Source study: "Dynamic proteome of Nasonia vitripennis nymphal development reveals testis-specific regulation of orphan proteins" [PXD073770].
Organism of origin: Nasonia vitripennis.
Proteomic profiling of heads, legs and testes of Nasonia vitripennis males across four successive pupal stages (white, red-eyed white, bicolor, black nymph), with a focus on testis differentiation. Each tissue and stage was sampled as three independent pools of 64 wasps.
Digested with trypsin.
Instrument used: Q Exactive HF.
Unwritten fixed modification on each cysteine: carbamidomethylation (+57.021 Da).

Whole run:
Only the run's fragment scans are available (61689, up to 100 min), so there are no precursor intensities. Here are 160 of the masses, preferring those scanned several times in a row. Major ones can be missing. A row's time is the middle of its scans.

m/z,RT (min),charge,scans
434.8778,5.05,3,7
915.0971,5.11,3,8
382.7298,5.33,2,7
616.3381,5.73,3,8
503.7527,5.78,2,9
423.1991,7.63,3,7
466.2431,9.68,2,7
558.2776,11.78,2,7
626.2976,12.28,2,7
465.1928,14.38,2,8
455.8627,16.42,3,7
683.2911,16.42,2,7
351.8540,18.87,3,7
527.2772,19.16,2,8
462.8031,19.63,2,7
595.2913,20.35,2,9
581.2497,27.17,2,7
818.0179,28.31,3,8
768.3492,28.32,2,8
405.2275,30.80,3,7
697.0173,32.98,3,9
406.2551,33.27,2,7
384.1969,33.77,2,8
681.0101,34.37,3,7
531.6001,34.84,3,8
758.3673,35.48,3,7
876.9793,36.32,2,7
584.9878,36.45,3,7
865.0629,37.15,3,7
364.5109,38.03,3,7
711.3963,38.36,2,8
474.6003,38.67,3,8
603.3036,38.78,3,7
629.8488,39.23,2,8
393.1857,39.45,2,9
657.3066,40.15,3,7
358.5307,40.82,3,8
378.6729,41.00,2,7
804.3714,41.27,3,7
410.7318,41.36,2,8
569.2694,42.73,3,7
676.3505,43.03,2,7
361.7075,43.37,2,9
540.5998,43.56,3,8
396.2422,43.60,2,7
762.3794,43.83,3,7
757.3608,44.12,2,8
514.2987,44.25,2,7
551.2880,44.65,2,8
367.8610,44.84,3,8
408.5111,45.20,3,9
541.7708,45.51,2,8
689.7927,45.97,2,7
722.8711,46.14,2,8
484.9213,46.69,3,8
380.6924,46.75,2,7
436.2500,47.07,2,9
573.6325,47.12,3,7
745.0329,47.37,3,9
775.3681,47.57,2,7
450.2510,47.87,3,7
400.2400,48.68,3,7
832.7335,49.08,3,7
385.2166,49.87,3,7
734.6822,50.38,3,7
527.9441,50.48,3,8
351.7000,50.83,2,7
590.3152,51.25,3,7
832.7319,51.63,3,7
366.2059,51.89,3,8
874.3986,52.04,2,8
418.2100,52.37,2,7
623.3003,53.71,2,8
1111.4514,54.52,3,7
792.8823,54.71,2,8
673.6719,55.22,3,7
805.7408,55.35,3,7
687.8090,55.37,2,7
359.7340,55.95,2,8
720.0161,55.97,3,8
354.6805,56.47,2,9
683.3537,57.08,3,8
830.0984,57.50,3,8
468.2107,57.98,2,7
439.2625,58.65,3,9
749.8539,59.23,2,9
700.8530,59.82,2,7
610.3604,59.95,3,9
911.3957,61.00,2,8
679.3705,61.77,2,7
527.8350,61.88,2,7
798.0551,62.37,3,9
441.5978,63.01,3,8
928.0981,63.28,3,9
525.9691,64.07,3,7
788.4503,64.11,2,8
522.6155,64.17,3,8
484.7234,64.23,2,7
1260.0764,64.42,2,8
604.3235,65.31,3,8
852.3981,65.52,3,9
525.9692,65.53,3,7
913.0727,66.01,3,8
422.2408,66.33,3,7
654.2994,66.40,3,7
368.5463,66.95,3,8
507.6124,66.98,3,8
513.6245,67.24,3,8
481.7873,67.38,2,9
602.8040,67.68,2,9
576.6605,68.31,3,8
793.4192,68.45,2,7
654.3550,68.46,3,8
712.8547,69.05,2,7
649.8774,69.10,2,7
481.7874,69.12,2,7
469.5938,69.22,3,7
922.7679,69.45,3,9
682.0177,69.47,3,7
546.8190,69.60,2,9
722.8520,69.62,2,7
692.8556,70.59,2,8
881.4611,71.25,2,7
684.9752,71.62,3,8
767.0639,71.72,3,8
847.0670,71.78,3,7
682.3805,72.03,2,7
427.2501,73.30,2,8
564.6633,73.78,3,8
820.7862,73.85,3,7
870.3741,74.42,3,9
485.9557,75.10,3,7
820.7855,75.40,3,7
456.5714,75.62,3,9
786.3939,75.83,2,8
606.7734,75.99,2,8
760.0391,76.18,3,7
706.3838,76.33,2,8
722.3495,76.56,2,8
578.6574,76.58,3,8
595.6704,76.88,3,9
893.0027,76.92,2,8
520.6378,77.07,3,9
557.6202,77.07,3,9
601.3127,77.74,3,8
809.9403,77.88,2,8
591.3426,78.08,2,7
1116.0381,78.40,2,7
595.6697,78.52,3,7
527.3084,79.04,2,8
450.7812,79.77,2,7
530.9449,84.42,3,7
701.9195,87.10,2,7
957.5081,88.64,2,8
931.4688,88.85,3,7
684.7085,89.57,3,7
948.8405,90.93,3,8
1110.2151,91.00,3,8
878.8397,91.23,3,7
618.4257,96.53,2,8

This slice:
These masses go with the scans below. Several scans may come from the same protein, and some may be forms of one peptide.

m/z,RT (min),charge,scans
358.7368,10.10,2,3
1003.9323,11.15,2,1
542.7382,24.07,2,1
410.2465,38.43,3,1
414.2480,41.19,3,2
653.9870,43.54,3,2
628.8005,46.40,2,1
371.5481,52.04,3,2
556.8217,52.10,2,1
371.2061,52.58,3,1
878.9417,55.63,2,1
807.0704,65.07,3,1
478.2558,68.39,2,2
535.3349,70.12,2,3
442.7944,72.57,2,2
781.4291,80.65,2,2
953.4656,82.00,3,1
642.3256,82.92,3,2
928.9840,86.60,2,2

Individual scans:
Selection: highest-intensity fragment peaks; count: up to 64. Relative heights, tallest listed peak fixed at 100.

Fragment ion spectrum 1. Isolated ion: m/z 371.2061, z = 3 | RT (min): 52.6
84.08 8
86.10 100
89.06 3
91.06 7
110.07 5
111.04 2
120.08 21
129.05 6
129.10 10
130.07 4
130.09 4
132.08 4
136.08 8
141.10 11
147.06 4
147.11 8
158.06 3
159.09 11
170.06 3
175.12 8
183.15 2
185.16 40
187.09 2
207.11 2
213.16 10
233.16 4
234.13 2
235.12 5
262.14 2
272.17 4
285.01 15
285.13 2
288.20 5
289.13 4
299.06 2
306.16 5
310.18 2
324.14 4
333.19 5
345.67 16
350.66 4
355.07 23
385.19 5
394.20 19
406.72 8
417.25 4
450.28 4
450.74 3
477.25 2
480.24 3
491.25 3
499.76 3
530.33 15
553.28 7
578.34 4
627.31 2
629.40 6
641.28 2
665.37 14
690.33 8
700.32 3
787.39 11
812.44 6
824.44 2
Annotated peaks: 175.12 (y_1 +R) | 450.28 (y_3 +FK) | 578.34 (y_4 +Q) | 665.37 (y_5 +S) | 333.19 (y_5²⁺) | 812.44 (y_6 +F) | 406.72 (y_6²⁺) | 499.76 (y_7²⁺ +W) | 491.25 (y_7-NH3²⁺) | 272.17 (a_2) | 84.08 (imm. K-NH3) | 86.10 (imm. L/I) | 120.08 (imm. F) | 159.09 (imm. W)
Peptide matches:
* IWFSQFKR 0.99
Protein: EndoU domain-containing protein (100123127, A0A7M7TAS4)

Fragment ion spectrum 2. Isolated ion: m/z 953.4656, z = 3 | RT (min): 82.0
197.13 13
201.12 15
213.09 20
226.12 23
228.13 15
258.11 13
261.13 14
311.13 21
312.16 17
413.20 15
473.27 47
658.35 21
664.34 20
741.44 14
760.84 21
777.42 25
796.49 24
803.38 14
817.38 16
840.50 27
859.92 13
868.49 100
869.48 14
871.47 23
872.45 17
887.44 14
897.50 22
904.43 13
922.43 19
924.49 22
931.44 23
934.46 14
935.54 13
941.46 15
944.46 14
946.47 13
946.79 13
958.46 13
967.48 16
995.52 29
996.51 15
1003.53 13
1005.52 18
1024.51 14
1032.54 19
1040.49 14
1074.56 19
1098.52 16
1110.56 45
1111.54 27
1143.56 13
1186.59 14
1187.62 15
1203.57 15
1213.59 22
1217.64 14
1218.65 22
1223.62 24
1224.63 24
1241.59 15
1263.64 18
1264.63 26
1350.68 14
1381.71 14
Annotated peaks: 664.34 (y_6) | 777.42 (y_7 +I) | 924.49 (y_8 +F) | 995.52 (y_9 +A) | 1110.56 (y_10 +D) | 1223.62 (y_11 +L) | 1213.59 (y_21²⁺) | 760.84 (b_13²⁺) | 817.38 (b_14²⁺ +L) | 931.44 (b_16²⁺ +LD) | 1040.49 (b_18²⁺ +AF) | 261.13 (y_2-NH3) | 213.09 (b_2-H2O) | 312.16 (b_3-H2O) | 413.20 (b_4-H2O) | 922.43 (b_16-H2O²⁺) | 946.79 (p-H2O³⁺) | 1224.63 (y_11 isotope)
Peptide matches:
* ETVTSEERKEESDLLDAFIATDVMK via the M+2 peak 0.90
Protein: EndoU domain-containing protein (100123127, A0A7M7TAS4)

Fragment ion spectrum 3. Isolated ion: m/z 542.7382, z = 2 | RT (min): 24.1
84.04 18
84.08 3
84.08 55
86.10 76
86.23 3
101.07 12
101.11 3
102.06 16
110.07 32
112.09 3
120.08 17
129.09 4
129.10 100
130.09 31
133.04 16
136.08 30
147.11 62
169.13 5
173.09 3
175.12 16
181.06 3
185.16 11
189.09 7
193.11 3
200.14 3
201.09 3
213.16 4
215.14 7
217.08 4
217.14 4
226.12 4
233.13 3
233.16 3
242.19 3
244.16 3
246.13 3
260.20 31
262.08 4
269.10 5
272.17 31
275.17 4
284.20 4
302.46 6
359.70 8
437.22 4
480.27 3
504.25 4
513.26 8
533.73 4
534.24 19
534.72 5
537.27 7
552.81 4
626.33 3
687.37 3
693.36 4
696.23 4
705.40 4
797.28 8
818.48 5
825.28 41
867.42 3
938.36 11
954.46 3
Annotated peaks: none
Peptide matches: no peptide assigned

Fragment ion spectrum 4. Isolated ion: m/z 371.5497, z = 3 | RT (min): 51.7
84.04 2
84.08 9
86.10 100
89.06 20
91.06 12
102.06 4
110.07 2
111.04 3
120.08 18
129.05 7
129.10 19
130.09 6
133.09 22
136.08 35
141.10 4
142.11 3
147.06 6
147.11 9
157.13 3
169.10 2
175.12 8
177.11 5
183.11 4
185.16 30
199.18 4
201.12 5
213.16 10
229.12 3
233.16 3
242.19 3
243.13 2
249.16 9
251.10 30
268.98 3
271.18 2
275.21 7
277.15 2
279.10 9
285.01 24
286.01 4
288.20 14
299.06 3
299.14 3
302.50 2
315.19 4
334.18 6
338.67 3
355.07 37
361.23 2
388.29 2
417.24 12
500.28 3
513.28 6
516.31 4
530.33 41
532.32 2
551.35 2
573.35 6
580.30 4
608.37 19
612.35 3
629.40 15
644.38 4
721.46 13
Annotated peaks: 147.11 (y_1 +K) | 275.21 (y_2 +K) | 388.29 (y_3 +I) | 551.35 (y_4 +Y) | 608.37 (y_5 +G) | 721.46 (y_6 +L) | 361.23 (y_6²⁺) | 500.28 (y_8²⁺ +DY) | 229.12 (b_2 +ID) | 129.10 (y_1-H2O) | 130.09 (y_1-NH3) | 201.12 (a_2) | 334.18 (internal YLG) | 84.08 (imm. K-NH3) | 86.10 (imm. L/I) | 136.08 (imm. Y)
Peptide matches:
* IDYLGYIKK 0.50
* LDYLGYIKK 0.50
The sequence fits with Ile and with Leu.
Protein: EndoU domain-containing protein (100123127, A0A7M7TAS4)

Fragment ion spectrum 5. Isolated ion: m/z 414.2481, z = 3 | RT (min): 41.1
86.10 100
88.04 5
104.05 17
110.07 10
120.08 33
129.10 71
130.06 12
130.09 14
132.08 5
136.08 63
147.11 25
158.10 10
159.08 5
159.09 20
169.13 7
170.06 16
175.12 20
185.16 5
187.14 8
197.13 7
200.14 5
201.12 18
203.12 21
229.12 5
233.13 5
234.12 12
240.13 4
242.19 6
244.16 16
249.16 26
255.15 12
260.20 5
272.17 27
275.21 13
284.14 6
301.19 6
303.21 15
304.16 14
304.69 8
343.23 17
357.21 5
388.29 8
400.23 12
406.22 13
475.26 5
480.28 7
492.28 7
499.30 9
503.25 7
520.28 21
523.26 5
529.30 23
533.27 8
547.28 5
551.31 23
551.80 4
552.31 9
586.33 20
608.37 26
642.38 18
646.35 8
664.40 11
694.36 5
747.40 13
Annotated peaks: 147.11 (y_1 +K) | 275.21 (y_2 +K) | 388.29 (y_3 +I) | 608.37 (y_5 +GY) | 242.19 (b_2 +KI) | 357.21 (b_3 +D) | 520.28 (b_4 +Y) | 129.10 (y_1-H2O) | 130.09 (y_1-NH3) | 503.25 (b_4-NH3) | 475.26 (b_8-NH3²⁺) | 492.28 (a_4) | 86.10 (imm. L/I) | 88.04 (imm. D) | 136.08 (imm. Y)
Peptide matches:
* KIDYLGYIKK 0.99
Protein: EndoU domain-containing protein (100123127, A0A7M7TAS4)

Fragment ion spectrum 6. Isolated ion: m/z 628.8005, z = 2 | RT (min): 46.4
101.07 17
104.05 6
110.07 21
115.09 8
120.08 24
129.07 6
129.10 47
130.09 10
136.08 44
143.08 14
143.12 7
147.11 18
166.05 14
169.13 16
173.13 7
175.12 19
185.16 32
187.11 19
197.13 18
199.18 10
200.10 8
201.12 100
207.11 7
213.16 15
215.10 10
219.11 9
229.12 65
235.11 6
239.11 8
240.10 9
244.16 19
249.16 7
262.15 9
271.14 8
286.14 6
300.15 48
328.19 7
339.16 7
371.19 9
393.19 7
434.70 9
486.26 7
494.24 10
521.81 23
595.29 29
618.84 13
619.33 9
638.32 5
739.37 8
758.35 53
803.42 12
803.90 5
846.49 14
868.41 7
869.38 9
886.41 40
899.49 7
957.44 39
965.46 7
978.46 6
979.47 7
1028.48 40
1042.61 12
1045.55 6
Annotated peaks: 175.12 (y_1 +R) | 262.15 (y_2 +S) | 393.19 (y_3 +M) | 494.24 (y_4 +T) | 595.29 (y_5 +T) | 758.35 (y_6 +Y) | 886.41 (y_7 +Q) | 957.44 (y_8 +A) | 1028.48 (y_9 +A) | 229.12 (b_2 +DI) | 300.15 (b_3 +A) | 371.19 (b_4 +A) | 869.38 (y_7-NH3) | 434.70 (y_7-H2O²⁺) | 201.12 (a_2) | 115.09 (internal AA-CO) | 143.08 (internal AA) | 200.10 (internal AQ) | 271.14 (internal AAQ) | 101.07 (imm. Q) | 104.05 (imm. M) | 136.08 (imm. Y)
Peptide matches:
* DIAAQYTTMSR 0.99
Protein: N-sulfoglucosamine sulfohydrolase (100119668, A0A7M7GF08)

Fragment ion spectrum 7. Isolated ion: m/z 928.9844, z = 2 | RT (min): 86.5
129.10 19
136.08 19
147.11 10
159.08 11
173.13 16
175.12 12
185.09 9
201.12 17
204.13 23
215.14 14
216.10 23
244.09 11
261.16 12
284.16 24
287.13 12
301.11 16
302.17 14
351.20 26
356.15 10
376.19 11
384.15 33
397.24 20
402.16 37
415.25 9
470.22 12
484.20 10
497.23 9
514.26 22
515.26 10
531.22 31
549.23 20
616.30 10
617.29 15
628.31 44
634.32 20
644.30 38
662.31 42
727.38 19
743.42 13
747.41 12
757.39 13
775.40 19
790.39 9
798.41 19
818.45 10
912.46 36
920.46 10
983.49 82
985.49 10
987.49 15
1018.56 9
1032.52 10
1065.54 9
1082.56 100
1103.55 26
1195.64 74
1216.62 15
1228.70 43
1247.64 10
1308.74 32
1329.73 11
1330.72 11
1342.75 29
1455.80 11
Annotated peaks: 147.11 (y_1 +K) | 204.13 (y_2 +G) | 351.20 (y_3 +F) | 514.26 (y_4 +Y) | 628.31 (y_5 +N) | 727.38 (y_6 +V) | 798.41 (y_7 +A) | 912.46 (y_8 +N) | 983.49 (y_9 +A) | 1082.56 (y_10 +V) | 1195.64 (y_11 +I) | 1308.74 (y_12 +L) | 1455.80 (y_13 +F) | 159.08 (b_2 +TG) | 216.10 (b_3 +G) | 287.13 (b_4 +A) | 402.16 (b_5 +D) | 549.23 (b_6 +F) | 662.31 (b_7 +L) | 775.40 (b_8 +I) | 129.10 (y_1-H2O) | 497.23 (y_4-NH3) | 1065.54 (y_10-NH3) | 384.15 (b_5-H2O) | 531.22 (b_6-H2O) | 644.30 (b_7-H2O) | 757.39 (b_8-H2O) | 634.32 (a_7) | 244.09 (internal GAD) | 261.16 (internal FL) | 301.11 (internal GGAD) | 376.19 (internal DFL) | 136.08 (imm. Y)
Peptide matches:
* TGGADFLIVANAVNYFGK 0.99
Protein: EndoU domain-containing protein (100123127, A0A7M7TAS4)

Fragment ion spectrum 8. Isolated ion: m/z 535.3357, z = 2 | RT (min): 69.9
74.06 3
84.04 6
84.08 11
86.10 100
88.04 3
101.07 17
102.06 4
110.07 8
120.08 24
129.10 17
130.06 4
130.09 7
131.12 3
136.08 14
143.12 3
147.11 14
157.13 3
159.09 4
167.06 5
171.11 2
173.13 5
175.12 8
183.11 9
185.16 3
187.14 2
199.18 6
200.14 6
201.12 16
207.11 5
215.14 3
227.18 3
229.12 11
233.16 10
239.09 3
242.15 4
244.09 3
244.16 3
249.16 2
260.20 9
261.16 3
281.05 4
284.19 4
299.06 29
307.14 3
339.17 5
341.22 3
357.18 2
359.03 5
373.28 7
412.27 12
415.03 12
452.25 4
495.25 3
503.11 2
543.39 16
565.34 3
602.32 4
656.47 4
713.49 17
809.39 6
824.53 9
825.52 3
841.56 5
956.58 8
Annotated peaks: 147.11 (y_1 +K) | 260.20 (y_2 +L) | 373.28 (y_3 +I) | 543.39 (y_5 +GL) | 656.47 (y_6 +I) | 713.49 (y_7 +G) | 841.56 (y_8 +Q) | 956.58 (y_9 +D) | 229.12 (b_2 +LD) | 357.18 (b_3 +Q) | 129.10 (y_1-H2O) | 130.09 (y_1-NH3) | 824.53 (y_8-NH3) | 339.17 (b_3-H2O) | 201.12 (a_2) | 143.12 (internal GI-CO) | 171.11 (internal GI) | 199.18 (internal LI-CO) | 227.18 (internal LI) | 244.09 (internal DQ) | 284.19 (internal IGL) | 341.22 (internal GIGL) | 84.04 (imm. Q-NH3) | 84.08 (imm. K-NH3) | 86.10 (imm. L/I) | 88.04 (imm. D) | 101.07 (imm. Q)
Peptide matches:
* LDQGIGLILK 0.99
Protein: N-sulfoglucosamine sulfohydrolase (100119668, A0A7M7GF08)

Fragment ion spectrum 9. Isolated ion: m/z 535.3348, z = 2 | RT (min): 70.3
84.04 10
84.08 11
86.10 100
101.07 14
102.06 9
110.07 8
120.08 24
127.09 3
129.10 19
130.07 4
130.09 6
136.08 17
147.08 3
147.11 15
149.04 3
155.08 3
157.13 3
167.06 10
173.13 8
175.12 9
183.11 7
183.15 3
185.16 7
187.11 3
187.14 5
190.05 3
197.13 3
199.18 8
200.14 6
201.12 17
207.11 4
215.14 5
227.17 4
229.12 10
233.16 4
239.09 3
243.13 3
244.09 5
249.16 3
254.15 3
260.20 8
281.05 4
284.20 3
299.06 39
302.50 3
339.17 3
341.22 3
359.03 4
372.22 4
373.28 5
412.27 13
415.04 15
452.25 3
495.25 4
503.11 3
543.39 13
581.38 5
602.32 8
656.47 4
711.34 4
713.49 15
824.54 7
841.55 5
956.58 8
The same precursor as scan 8 and at about the same time. The peaks in common include scan 8's y_1, y_2, y_3, y_5, y_6, y_7, y_8 and y_9.
Annotated peaks: 147.11 (y_1 +K) | 260.20 (y_2 +L) | 373.28 (y_3 +I) | 543.39 (y_5 +GL) | 656.47 (y_6 +I) | 713.49 (y_7 +G) | 841.55 (y_8 +Q) | 956.58 (y_9 +D) | 229.12 (b_2 +LD) | 129.10 (y_1-H2O) | 130.09 (y_1-NH3) | 339.17 (b_3-H2O) | 201.12 (a_2) | 284.20 (internal IGL) | 341.22 (internal GIGL) | 84.04 (imm. Q-NH3) | 84.08 (imm. K-NH3) | 86.10 (imm. L/I) | 101.07 (imm. Q)
Peptide matches:
* LDQGIGLILK 0.99
Protein: N-sulfoglucosamine sulfohydrolase (100119668, A0A7M7GF08)

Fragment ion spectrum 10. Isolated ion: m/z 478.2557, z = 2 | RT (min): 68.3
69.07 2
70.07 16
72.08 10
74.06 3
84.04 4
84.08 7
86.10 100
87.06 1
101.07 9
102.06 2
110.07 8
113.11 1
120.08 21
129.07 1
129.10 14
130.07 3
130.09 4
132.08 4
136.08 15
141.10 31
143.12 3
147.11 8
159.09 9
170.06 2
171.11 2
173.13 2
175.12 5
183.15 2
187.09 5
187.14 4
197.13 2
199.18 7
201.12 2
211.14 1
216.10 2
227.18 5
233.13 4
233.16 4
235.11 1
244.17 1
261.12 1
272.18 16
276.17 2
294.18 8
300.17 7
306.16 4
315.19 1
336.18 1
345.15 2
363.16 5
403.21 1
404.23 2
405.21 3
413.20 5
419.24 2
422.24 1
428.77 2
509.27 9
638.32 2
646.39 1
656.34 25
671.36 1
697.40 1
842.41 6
Relative to scan 1, this peptide measures about 156.10 Da lighter. Moved by the same mass: that scan's y_3 to 294.18 (y_2 here), y_4 to 422.24 (y_3 here), y_5 to 509.27 (y_4 here), y_6 to 656.34 (y_5 here).
Annotated peaks: 147.11 (y_1 +K) | 294.18 (y_2 +F) | 422.24 (y_3 +Q) | 509.27 (y_4 +S) | 656.34 (y_5 +F) | 842.41 (y_6 +W) | 300.17 (b_2 +IW) | 129.10 (y_1-H2O) | 130.09 (y_1-NH3) | 276.17 (y_2-H2O) | 404.23 (y_3-H2O) | 405.21 (y_3-NH3) | 638.32 (y_5-H2O) | 413.20 (y_6-NH3²⁺) | 272.18 (a_2) | 419.24 (a_3) | 216.10 (internal SQ) | 235.11 (internal FS) | 345.15 (internal FSQ-H2O) | 363.16 (internal FSQ) | 84.04 (imm. Q-NH3) | 84.08 (imm. K-NH3) | 86.10 (imm. L/I) | 101.07 (imm. Q) | 120.08 (imm. F) | 159.09 (imm. W)
Peptide matches:
* IWFSQFK 0.99
Protein: EndoU domain-containing protein (100123127, A0A7M7TAS4)

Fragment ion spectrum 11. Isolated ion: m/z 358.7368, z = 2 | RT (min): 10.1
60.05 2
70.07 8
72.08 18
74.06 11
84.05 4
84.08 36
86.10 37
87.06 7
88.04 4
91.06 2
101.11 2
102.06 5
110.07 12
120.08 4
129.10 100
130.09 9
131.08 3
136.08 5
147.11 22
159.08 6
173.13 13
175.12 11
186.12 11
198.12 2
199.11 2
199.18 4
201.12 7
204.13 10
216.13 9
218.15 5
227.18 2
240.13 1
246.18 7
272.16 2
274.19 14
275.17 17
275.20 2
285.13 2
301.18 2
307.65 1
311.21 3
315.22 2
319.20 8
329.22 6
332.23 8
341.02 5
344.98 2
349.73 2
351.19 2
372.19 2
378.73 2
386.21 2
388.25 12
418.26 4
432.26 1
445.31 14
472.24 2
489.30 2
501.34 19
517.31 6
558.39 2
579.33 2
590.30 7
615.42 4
Annotated peaks: 147.11 (y_1 +K) | 275.20 (y_2 +K) | 332.23 (y_3 +G) | 445.31 (y_4 +I) | 558.39 (y_5 +I) | 615.42 (y_6 +G) | 159.08 (b_2 +TG) | 272.16 (b_3 +I) | 129.10 (y_1-H2O) | 130.09 (y_1-NH3) | 74.06 (a_1) | 131.08 (a_2) | 349.73 (p-H2O²⁺) | 84.08 (imm. K-NH3) | 86.10 (imm. L/I) | 101.11 (imm. K)
Peptide matches:
* TGIIGKK 0.95
Protein: N-sulfoglucosamine sulfohydrolase (100119668, A0A7M7GF08)
Another precursor seems to contribute: SKLIAGK (2+), giving 204.13 (y_2) | 216.13 (b_2) | 275.17 (y_3) | 329.22 (b_3) | 388.25 (y_4) | 501.34 (y_5)

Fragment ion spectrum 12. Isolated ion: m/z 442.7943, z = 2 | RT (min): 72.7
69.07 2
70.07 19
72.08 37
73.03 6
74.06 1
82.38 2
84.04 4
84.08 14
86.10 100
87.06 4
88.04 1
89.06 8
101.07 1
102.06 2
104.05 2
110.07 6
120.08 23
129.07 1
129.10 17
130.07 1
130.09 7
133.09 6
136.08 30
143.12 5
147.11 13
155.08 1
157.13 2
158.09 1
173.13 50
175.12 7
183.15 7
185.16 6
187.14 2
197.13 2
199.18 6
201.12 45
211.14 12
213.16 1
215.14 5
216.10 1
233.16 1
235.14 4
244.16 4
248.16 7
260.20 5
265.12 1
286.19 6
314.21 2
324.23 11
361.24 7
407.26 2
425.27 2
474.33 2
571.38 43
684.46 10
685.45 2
Annotated peaks: 147.11 (y_1 +K) | 248.16 (y_2 +T) | 361.24 (y_3 +L) | 474.33 (y_4 +L) | 571.38 (y_5 +P) | 286.19 (y_5²⁺) | 684.46 (y_6 +I) | 201.12 (b_2 +SL) | 314.21 (b_3 +I) | 129.10 (y_1-H2O) | 130.09 (y_1-NH3) | 173.13 (a_2) | 183.15 (internal IP-CO) | 187.14 (internal LT-CO) | 197.13 (internal LT-H2O) | 211.14 (internal IP) | 215.14 (internal LT) | 324.23 (internal LIP) | 425.27 (internal PLLT) | 70.07 (imm. P) | 74.06 (imm. T) | 84.08 (imm. K-NH3) | 86.10 (imm. L/I)
Peptide matches:
* SLIPLLTK 0.80
* TVIPTLLK 0.20
The evidence is split between these peptides.
Protein: N-sulfoglucosamine sulfohydrolase (100119668, A0A7M7GF08), if the peptide is right

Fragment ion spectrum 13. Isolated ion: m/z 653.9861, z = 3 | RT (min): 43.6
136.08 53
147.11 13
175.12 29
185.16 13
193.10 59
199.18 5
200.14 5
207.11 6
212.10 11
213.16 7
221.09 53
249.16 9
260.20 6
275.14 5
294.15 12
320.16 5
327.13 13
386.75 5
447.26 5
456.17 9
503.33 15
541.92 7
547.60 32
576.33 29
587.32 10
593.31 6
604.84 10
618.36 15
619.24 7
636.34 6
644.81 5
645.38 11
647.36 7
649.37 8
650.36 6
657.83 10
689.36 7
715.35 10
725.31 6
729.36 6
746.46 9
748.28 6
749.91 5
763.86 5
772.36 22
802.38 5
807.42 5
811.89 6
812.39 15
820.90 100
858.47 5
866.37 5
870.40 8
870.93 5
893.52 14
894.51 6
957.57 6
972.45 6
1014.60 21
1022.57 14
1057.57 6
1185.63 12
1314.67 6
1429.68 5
Annotated peaks: 175.12 (y_1 +R) | 503.33 (y_4 +SLK) | 618.36 (y_5 +D) | 746.46 (y_6 +K) | 893.52 (y_7 +F) | 447.26 (y_7²⁺) | 1022.57 (y_8 +E) | 1185.63 (y_9 +Y) | 593.31 (y_9²⁺) | 1314.67 (y_10 +E) | 657.83 (y_10²⁺) | 1429.68 (y_11 +D) | 715.35 (y_11²⁺) | 772.36 (y_12²⁺ +N) | 820.90 (y_13²⁺ +P) | 547.60 (y_13³⁺) | 221.09 (b_2 +GY) | 320.16 (b_3 +V) | 200.14 (y_3-NH3²⁺) | 763.86 (y_12-NH3²⁺) | 811.89 (y_13-H2O²⁺) | 812.39 (y_13-NH3²⁺) | 193.10 (a_2) | 212.10 (internal PN) | 327.13 (internal PND) | 619.24 (internal PNDEY) | 748.28 (internal PNDEYE) | 136.08 (imm. Y)
Peptide matches:
* GYVPNDEYEFKDSLKR 0.99
Protein: EndoU domain-containing protein (100123127, A0A7M7TAS4)

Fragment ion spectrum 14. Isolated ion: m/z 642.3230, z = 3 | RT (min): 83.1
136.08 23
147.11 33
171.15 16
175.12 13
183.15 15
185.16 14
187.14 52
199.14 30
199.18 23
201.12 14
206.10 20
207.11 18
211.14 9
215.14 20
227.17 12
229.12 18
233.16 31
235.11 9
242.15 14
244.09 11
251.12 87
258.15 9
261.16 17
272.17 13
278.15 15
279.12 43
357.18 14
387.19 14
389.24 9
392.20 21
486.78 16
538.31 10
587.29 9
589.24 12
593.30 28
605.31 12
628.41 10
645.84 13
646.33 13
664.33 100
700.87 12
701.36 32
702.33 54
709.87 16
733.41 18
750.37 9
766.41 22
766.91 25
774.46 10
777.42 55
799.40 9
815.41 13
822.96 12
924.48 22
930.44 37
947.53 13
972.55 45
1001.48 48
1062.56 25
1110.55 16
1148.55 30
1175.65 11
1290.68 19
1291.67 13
Annotated peaks: 147.11 (y_1 +K) | 278.15 (y_2 +M) | 593.30 (y_5 +TDV) | 664.33 (y_6 +A) | 777.42 (y_7 +I) | 924.48 (y_8 +F) | 1110.55 (y_10 +DA) | 258.15 (b_2 +KE) | 387.19 (b_3 +E) | 589.24 (b_5 +SD) | 702.33 (b_6 +L) | 815.41 (b_7 +L) | 930.44 (b_8 +D) | 1001.48 (b_9 +A) | 1148.55 (b_10 +F)
Peptide matches:
* KEESDLLDAFIATDVMK 0.99
Protein: EndoU domain-containing protein (100123127, A0A7M7TAS4)
Another precursor seems to contribute: MFLLQDIDTIKTDLEK (3+), giving 279.12 (b_2) | 392.20 (b_3) | 605.31 (y_5) | 733.41 (y_6) | 1062.56 (y_9) | 1175.65 (y_10) | 1290.68 (y_11)

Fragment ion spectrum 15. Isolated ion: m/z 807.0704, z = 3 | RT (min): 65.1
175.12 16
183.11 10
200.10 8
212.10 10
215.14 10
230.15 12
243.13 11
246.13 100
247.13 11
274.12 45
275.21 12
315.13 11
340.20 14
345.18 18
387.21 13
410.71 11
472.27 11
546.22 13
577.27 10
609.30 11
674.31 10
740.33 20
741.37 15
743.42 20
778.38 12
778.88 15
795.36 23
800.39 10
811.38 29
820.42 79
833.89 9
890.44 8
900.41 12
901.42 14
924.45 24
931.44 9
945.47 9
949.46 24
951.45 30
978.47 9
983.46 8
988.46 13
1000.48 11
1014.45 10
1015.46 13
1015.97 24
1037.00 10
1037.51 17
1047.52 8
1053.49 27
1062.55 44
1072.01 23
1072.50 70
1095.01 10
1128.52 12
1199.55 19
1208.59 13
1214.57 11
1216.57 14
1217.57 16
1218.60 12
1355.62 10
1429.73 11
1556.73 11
Annotated peaks: 275.21 (y_2 +KK) | 820.42 (y_7) | 410.71 (y_7²⁺) | 949.46 (y_8 +E) | 1062.55 (y_9 +L) | 1429.73 (y_13) | 1037.00 (y_18²⁺) | 230.15 (b_2 +TK) | 345.18 (b_3 +D) | 901.42 (b_7) | 988.46 (b_8 +S) | 1199.55 (b_10 +PN) | 1355.62 (b_12 +GV) | 1072.01 (b_19²⁺) | 931.44 (y_8-H2O) | 800.39 (p-H2O³⁺) | 546.22 (internal PFEGD) | 674.31 (internal PFEGDK) | 1037.51 (y_18²⁺ isotope) | 1072.50 (b_19²⁺ isotope)
Peptide matches:
* TKDPWLCSPNGVLEPFEGDKK via the M+2 peak 0.90
Protein: N-sulfoglucosamine sulfohydrolase (100119668, A0A7M7GF08)

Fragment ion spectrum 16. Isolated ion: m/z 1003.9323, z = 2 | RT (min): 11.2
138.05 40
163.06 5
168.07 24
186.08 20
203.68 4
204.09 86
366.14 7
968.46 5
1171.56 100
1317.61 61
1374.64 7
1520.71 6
Annotated peaks: 1374.64 (y_11) | 1171.56 (y_10-NH3)
Peptide matches:
* CSPQCWQGRCFGPNPR 0.60
Protein: Epidermal growth factor receptor (A0A7M7HG02), if the peptide is right

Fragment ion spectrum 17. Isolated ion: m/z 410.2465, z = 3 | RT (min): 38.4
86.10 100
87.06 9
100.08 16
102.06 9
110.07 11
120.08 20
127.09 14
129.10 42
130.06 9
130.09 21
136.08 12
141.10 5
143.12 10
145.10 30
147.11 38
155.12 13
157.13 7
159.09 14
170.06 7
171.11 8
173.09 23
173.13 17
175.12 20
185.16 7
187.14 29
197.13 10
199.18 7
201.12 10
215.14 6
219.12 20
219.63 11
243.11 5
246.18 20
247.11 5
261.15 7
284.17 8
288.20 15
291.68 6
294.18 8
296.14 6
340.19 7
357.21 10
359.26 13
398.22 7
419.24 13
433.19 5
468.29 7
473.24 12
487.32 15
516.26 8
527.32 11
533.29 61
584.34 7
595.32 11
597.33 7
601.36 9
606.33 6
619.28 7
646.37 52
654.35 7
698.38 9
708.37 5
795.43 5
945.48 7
Annotated peaks: 147.11 (y_1 +K) | 246.18 (y_2 +V) | 359.26 (y_3 +I) | 487.32 (y_5 +GA) | 601.36 (y_6 +N) | 357.21 (b_3 +KLD) | 527.32 (b_5 +LG) | 129.10 (y_1-H2O) | 130.09 (y_1-NH3) | 584.34 (y_6-NH3) | 340.19 (b_3-NH3) | 243.11 (internal NGA) | 86.10 (imm. L/I) | 87.06 (imm. N)
Peptide matches:
* KLDLGTNGAIVK 0.99
Protein: EndoU domain-containing protein (100123127, A0A7M7TAS4)
Another precursor seems to contribute: M(+15.99)VWPTEAHLK (3+), giving 247.11 (b_2) | 433.19 (b_3) | 468.29 (y_4) | 597.33 (y_5) | 698.38 (y_6) | 795.43 (y_7)

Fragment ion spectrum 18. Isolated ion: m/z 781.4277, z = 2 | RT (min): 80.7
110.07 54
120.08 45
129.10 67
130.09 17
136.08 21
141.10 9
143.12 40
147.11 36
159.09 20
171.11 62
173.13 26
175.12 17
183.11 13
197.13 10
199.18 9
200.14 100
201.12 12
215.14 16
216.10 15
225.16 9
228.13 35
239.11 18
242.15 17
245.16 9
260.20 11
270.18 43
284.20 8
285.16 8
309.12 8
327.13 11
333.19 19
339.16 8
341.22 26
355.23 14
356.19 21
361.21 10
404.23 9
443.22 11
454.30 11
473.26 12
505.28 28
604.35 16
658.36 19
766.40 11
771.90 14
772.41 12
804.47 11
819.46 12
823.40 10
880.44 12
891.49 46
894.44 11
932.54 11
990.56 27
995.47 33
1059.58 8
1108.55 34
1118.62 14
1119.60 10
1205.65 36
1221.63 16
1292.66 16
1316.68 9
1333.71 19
Annotated peaks: 147.11 (y_1 +K) | 361.21 (y_3 +DV) | 766.40 (y_6 +YEL) | 880.44 (y_7 +N) | 995.47 (y_8 +D) | 1108.55 (y_9 +L) | 1221.63 (y_10 +L) | 1292.66 (y_11 +A) | 171.11 (b_2 +AV) | 270.18 (b_3 +V) | 341.22 (b_4 +A) | 454.30 (b_5 +L) | 1316.68 (b_12) | 129.10 (y_1-H2O) | 130.09 (y_1-NH3) | 143.12 (a_2) | 284.20 (internal VAL) | 136.08 (imm. Y)
Peptide matches:
* AVVALLDNYELDVK 0.99
Protein: EndoU domain-containing protein (100123127, A0A7M7TAS4)
Another precursor seems to contribute: NIQSQVSSLVTAWK (2+), giving 228.13 (b_2) | 333.19 (y_2) | 356.19 (b_3) | 404.23 (y_3) | 443.22 (b_4) | 505.28 (y_4) | 891.49 (y_8) | 990.56 (y_9) | 1118.62 (y_10) | 1205.65 (y_11) | 1333.71 (y_12)

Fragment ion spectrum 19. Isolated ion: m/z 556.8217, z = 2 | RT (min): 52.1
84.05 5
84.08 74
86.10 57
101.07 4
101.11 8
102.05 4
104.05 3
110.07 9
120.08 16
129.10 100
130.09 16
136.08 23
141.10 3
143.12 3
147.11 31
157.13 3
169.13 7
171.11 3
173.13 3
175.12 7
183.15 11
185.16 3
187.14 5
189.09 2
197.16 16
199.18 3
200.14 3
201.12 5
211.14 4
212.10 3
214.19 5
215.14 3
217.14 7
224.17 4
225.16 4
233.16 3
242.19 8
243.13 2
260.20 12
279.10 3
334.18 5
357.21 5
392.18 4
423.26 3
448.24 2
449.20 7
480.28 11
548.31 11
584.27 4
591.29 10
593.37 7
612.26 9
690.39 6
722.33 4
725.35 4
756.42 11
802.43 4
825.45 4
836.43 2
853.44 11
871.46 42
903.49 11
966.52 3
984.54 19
Against scan 5, the neutral mass is about 128.09 Da lighter. Recurring here: that scan's b_2, b_3 and y_1. Shifted by that mass: that scan's y_3 to 260.20 (y_2 here), y_5 to 480.28 (y_4 here).
Annotated peaks: 147.11 (y_1 +K) | 260.20 (y_2 +I) | 423.26 (y_3 +Y) | 480.28 (y_4 +G) | 593.37 (y_5 +L) | 756.42 (y_6 +Y) | 871.46 (y_7 +D) | 984.54 (y_8 +I) | 242.19 (b_2 +KI) | 357.21 (b_3 +D) | 690.39 (b_6 +YLG) | 853.44 (b_7 +Y) | 966.52 (b_8 +I) | 129.10 (y_1-H2O) | 130.09 (y_1-NH3) | 224.17 (b_2-H2O) | 225.16 (b_2-NH3) | 836.43 (b_7-NH3) | 101.11 (a_1) | 214.19 (a_2) | 825.45 (a_7) | 548.31 (p-NH3²⁺) | 143.12 (internal LG-CO) | 171.11 (internal LG) | 279.10 (internal DY) | 334.18 (internal YLG) | 392.18 (internal IDY) | 449.20 (internal DYLG) | 84.08 (imm. K-NH3) | 86.10 (imm. L/I) | 136.08 (imm. Y)
Peptide matches:
* KIDYLGYIK 0.99
Protein: EndoU domain-containing protein (100123127, A0A7M7TAS4)

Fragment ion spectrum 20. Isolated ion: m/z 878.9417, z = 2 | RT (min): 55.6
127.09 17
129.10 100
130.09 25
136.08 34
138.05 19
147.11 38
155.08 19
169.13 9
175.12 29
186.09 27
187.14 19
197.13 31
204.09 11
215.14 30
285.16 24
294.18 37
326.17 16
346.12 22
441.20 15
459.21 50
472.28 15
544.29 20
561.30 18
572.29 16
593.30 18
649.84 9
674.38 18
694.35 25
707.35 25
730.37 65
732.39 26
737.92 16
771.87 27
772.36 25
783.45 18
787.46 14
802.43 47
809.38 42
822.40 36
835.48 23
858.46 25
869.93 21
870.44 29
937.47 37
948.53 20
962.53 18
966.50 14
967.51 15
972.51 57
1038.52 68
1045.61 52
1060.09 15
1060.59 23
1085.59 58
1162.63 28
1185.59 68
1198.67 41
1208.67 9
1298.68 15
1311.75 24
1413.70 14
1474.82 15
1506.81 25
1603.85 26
Annotated peaks: 147.11 (y_1 +K) | 294.18 (y_2 +F) | 593.30 (y_5 +NNA) | 694.35 (y_6 +T) | 809.38 (y_7 +D) | 937.47 (y_8 +K) | 1038.52 (y_9 +T) | 1185.59 (y_10 +F) | 1298.68 (y_11 +L) | 649.84 (y_11²⁺) | 1413.70 (y_12 +D) | 707.35 (y_12²⁺) | 771.87 (y_13²⁺ +E) | 822.40 (y_14²⁺ +T) | 215.14 (b_2 +LT) | 459.21 (b_4 +ED) | 572.29 (b_5 +L) | 129.10 (y_1-H2O) | 130.09 (y_1-NH3) | 197.13 (b_2-H2O) | 326.17 (b_3-H2O) | 441.20 (b_4-H2O) | 187.14 (a_2) | 869.93 (p-H2O²⁺) | 346.12 (internal TED)
Peptide matches:
* LTEDLFTKDTNNAFK 0.99
Protein: EndoU domain-containing protein (100123127, A0A7M7TAS4)

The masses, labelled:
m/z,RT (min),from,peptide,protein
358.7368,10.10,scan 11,TGIIGKK,N-sulfoglucosamine sulfohydrolase (A0A7M7GF08)
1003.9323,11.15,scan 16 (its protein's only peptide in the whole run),CSPQCWQGRCFGPNPR (uncertain),"Epidermal growth factor receptor (A0A7M7HG02), if the peptide is right (rests on one peptide)"
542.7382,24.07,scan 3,unassigned,-
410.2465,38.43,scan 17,KLDLGTNGAIVK,EndoU domain-containing protein (A0A7M7TAS4)
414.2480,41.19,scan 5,KIDYLGYIKK,EndoU domain-containing protein (A0A7M7TAS4)
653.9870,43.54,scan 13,GYVPNDEYEFKDSLKR,EndoU domain-containing protein (A0A7M7TAS4)
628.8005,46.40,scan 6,DIAAQYTTMSR,N-sulfoglucosamine sulfohydrolase (A0A7M7GF08)
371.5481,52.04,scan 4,IDYLGYIKK (I or L uncertain),EndoU domain-containing protein (A0A7M7TAS4)
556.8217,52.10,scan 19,KIDYLGYIK,EndoU domain-containing protein (A0A7M7TAS4)
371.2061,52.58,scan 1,IWFSQFKR,EndoU domain-containing protein (A0A7M7TAS4)
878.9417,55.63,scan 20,LTEDLFTKDTNNAFK,EndoU domain-containing protein (A0A7M7TAS4)
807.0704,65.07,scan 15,TKDPWLCSPNGVLEPFEGDKK via the M+2 peak,N-sulfoglucosamine sulfohydrolase (A0A7M7GF08)
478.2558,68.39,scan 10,IWFSQFK,EndoU domain-containing protein (A0A7M7TAS4)
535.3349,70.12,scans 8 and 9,LDQGIGLILK,N-sulfoglucosamine sulfohydrolase (A0A7M7GF08)
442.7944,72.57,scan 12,SLIPLLTK (uncertain),"N-sulfoglucosamine sulfohydrolase (A0A7M7GF08), if the peptide is right"
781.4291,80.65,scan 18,AVVALLDNYELDVK,EndoU domain-containing protein (A0A7M7TAS4)
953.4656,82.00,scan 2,ETVTSEERKEESDLLDAFIATDVMK via the M+2 peak,EndoU domain-containing protein (A0A7M7TAS4)
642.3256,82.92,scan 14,KEESDLLDAFIATDVMK,EndoU domain-containing protein (A0A7M7TAS4)
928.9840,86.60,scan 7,TGGADFLIVANAVNYFGK,EndoU domain-containing protein (A0A7M7TAS4)

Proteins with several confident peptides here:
- Scans 1, 2, 4, 5, 7, 10, 13, 14, 17, 18, 19 and 20: 12 peptides of EndoU domain-containing protein (100123127, A0A7M7TAS4). These scans cover residues 395-409, 447-460, 463-487, 497-520, 560-580 and 624-641 of its 651 residues.
- Scans 6, 8, 9, 11 and 15: 4 peptides of N-sulfoglucosamine sulfohydrolase (100119668, A0A7M7GF08). These scans cover residues 121-127, 238-258 and 480-500 of its 510 residues. Scan 12 may belong here too.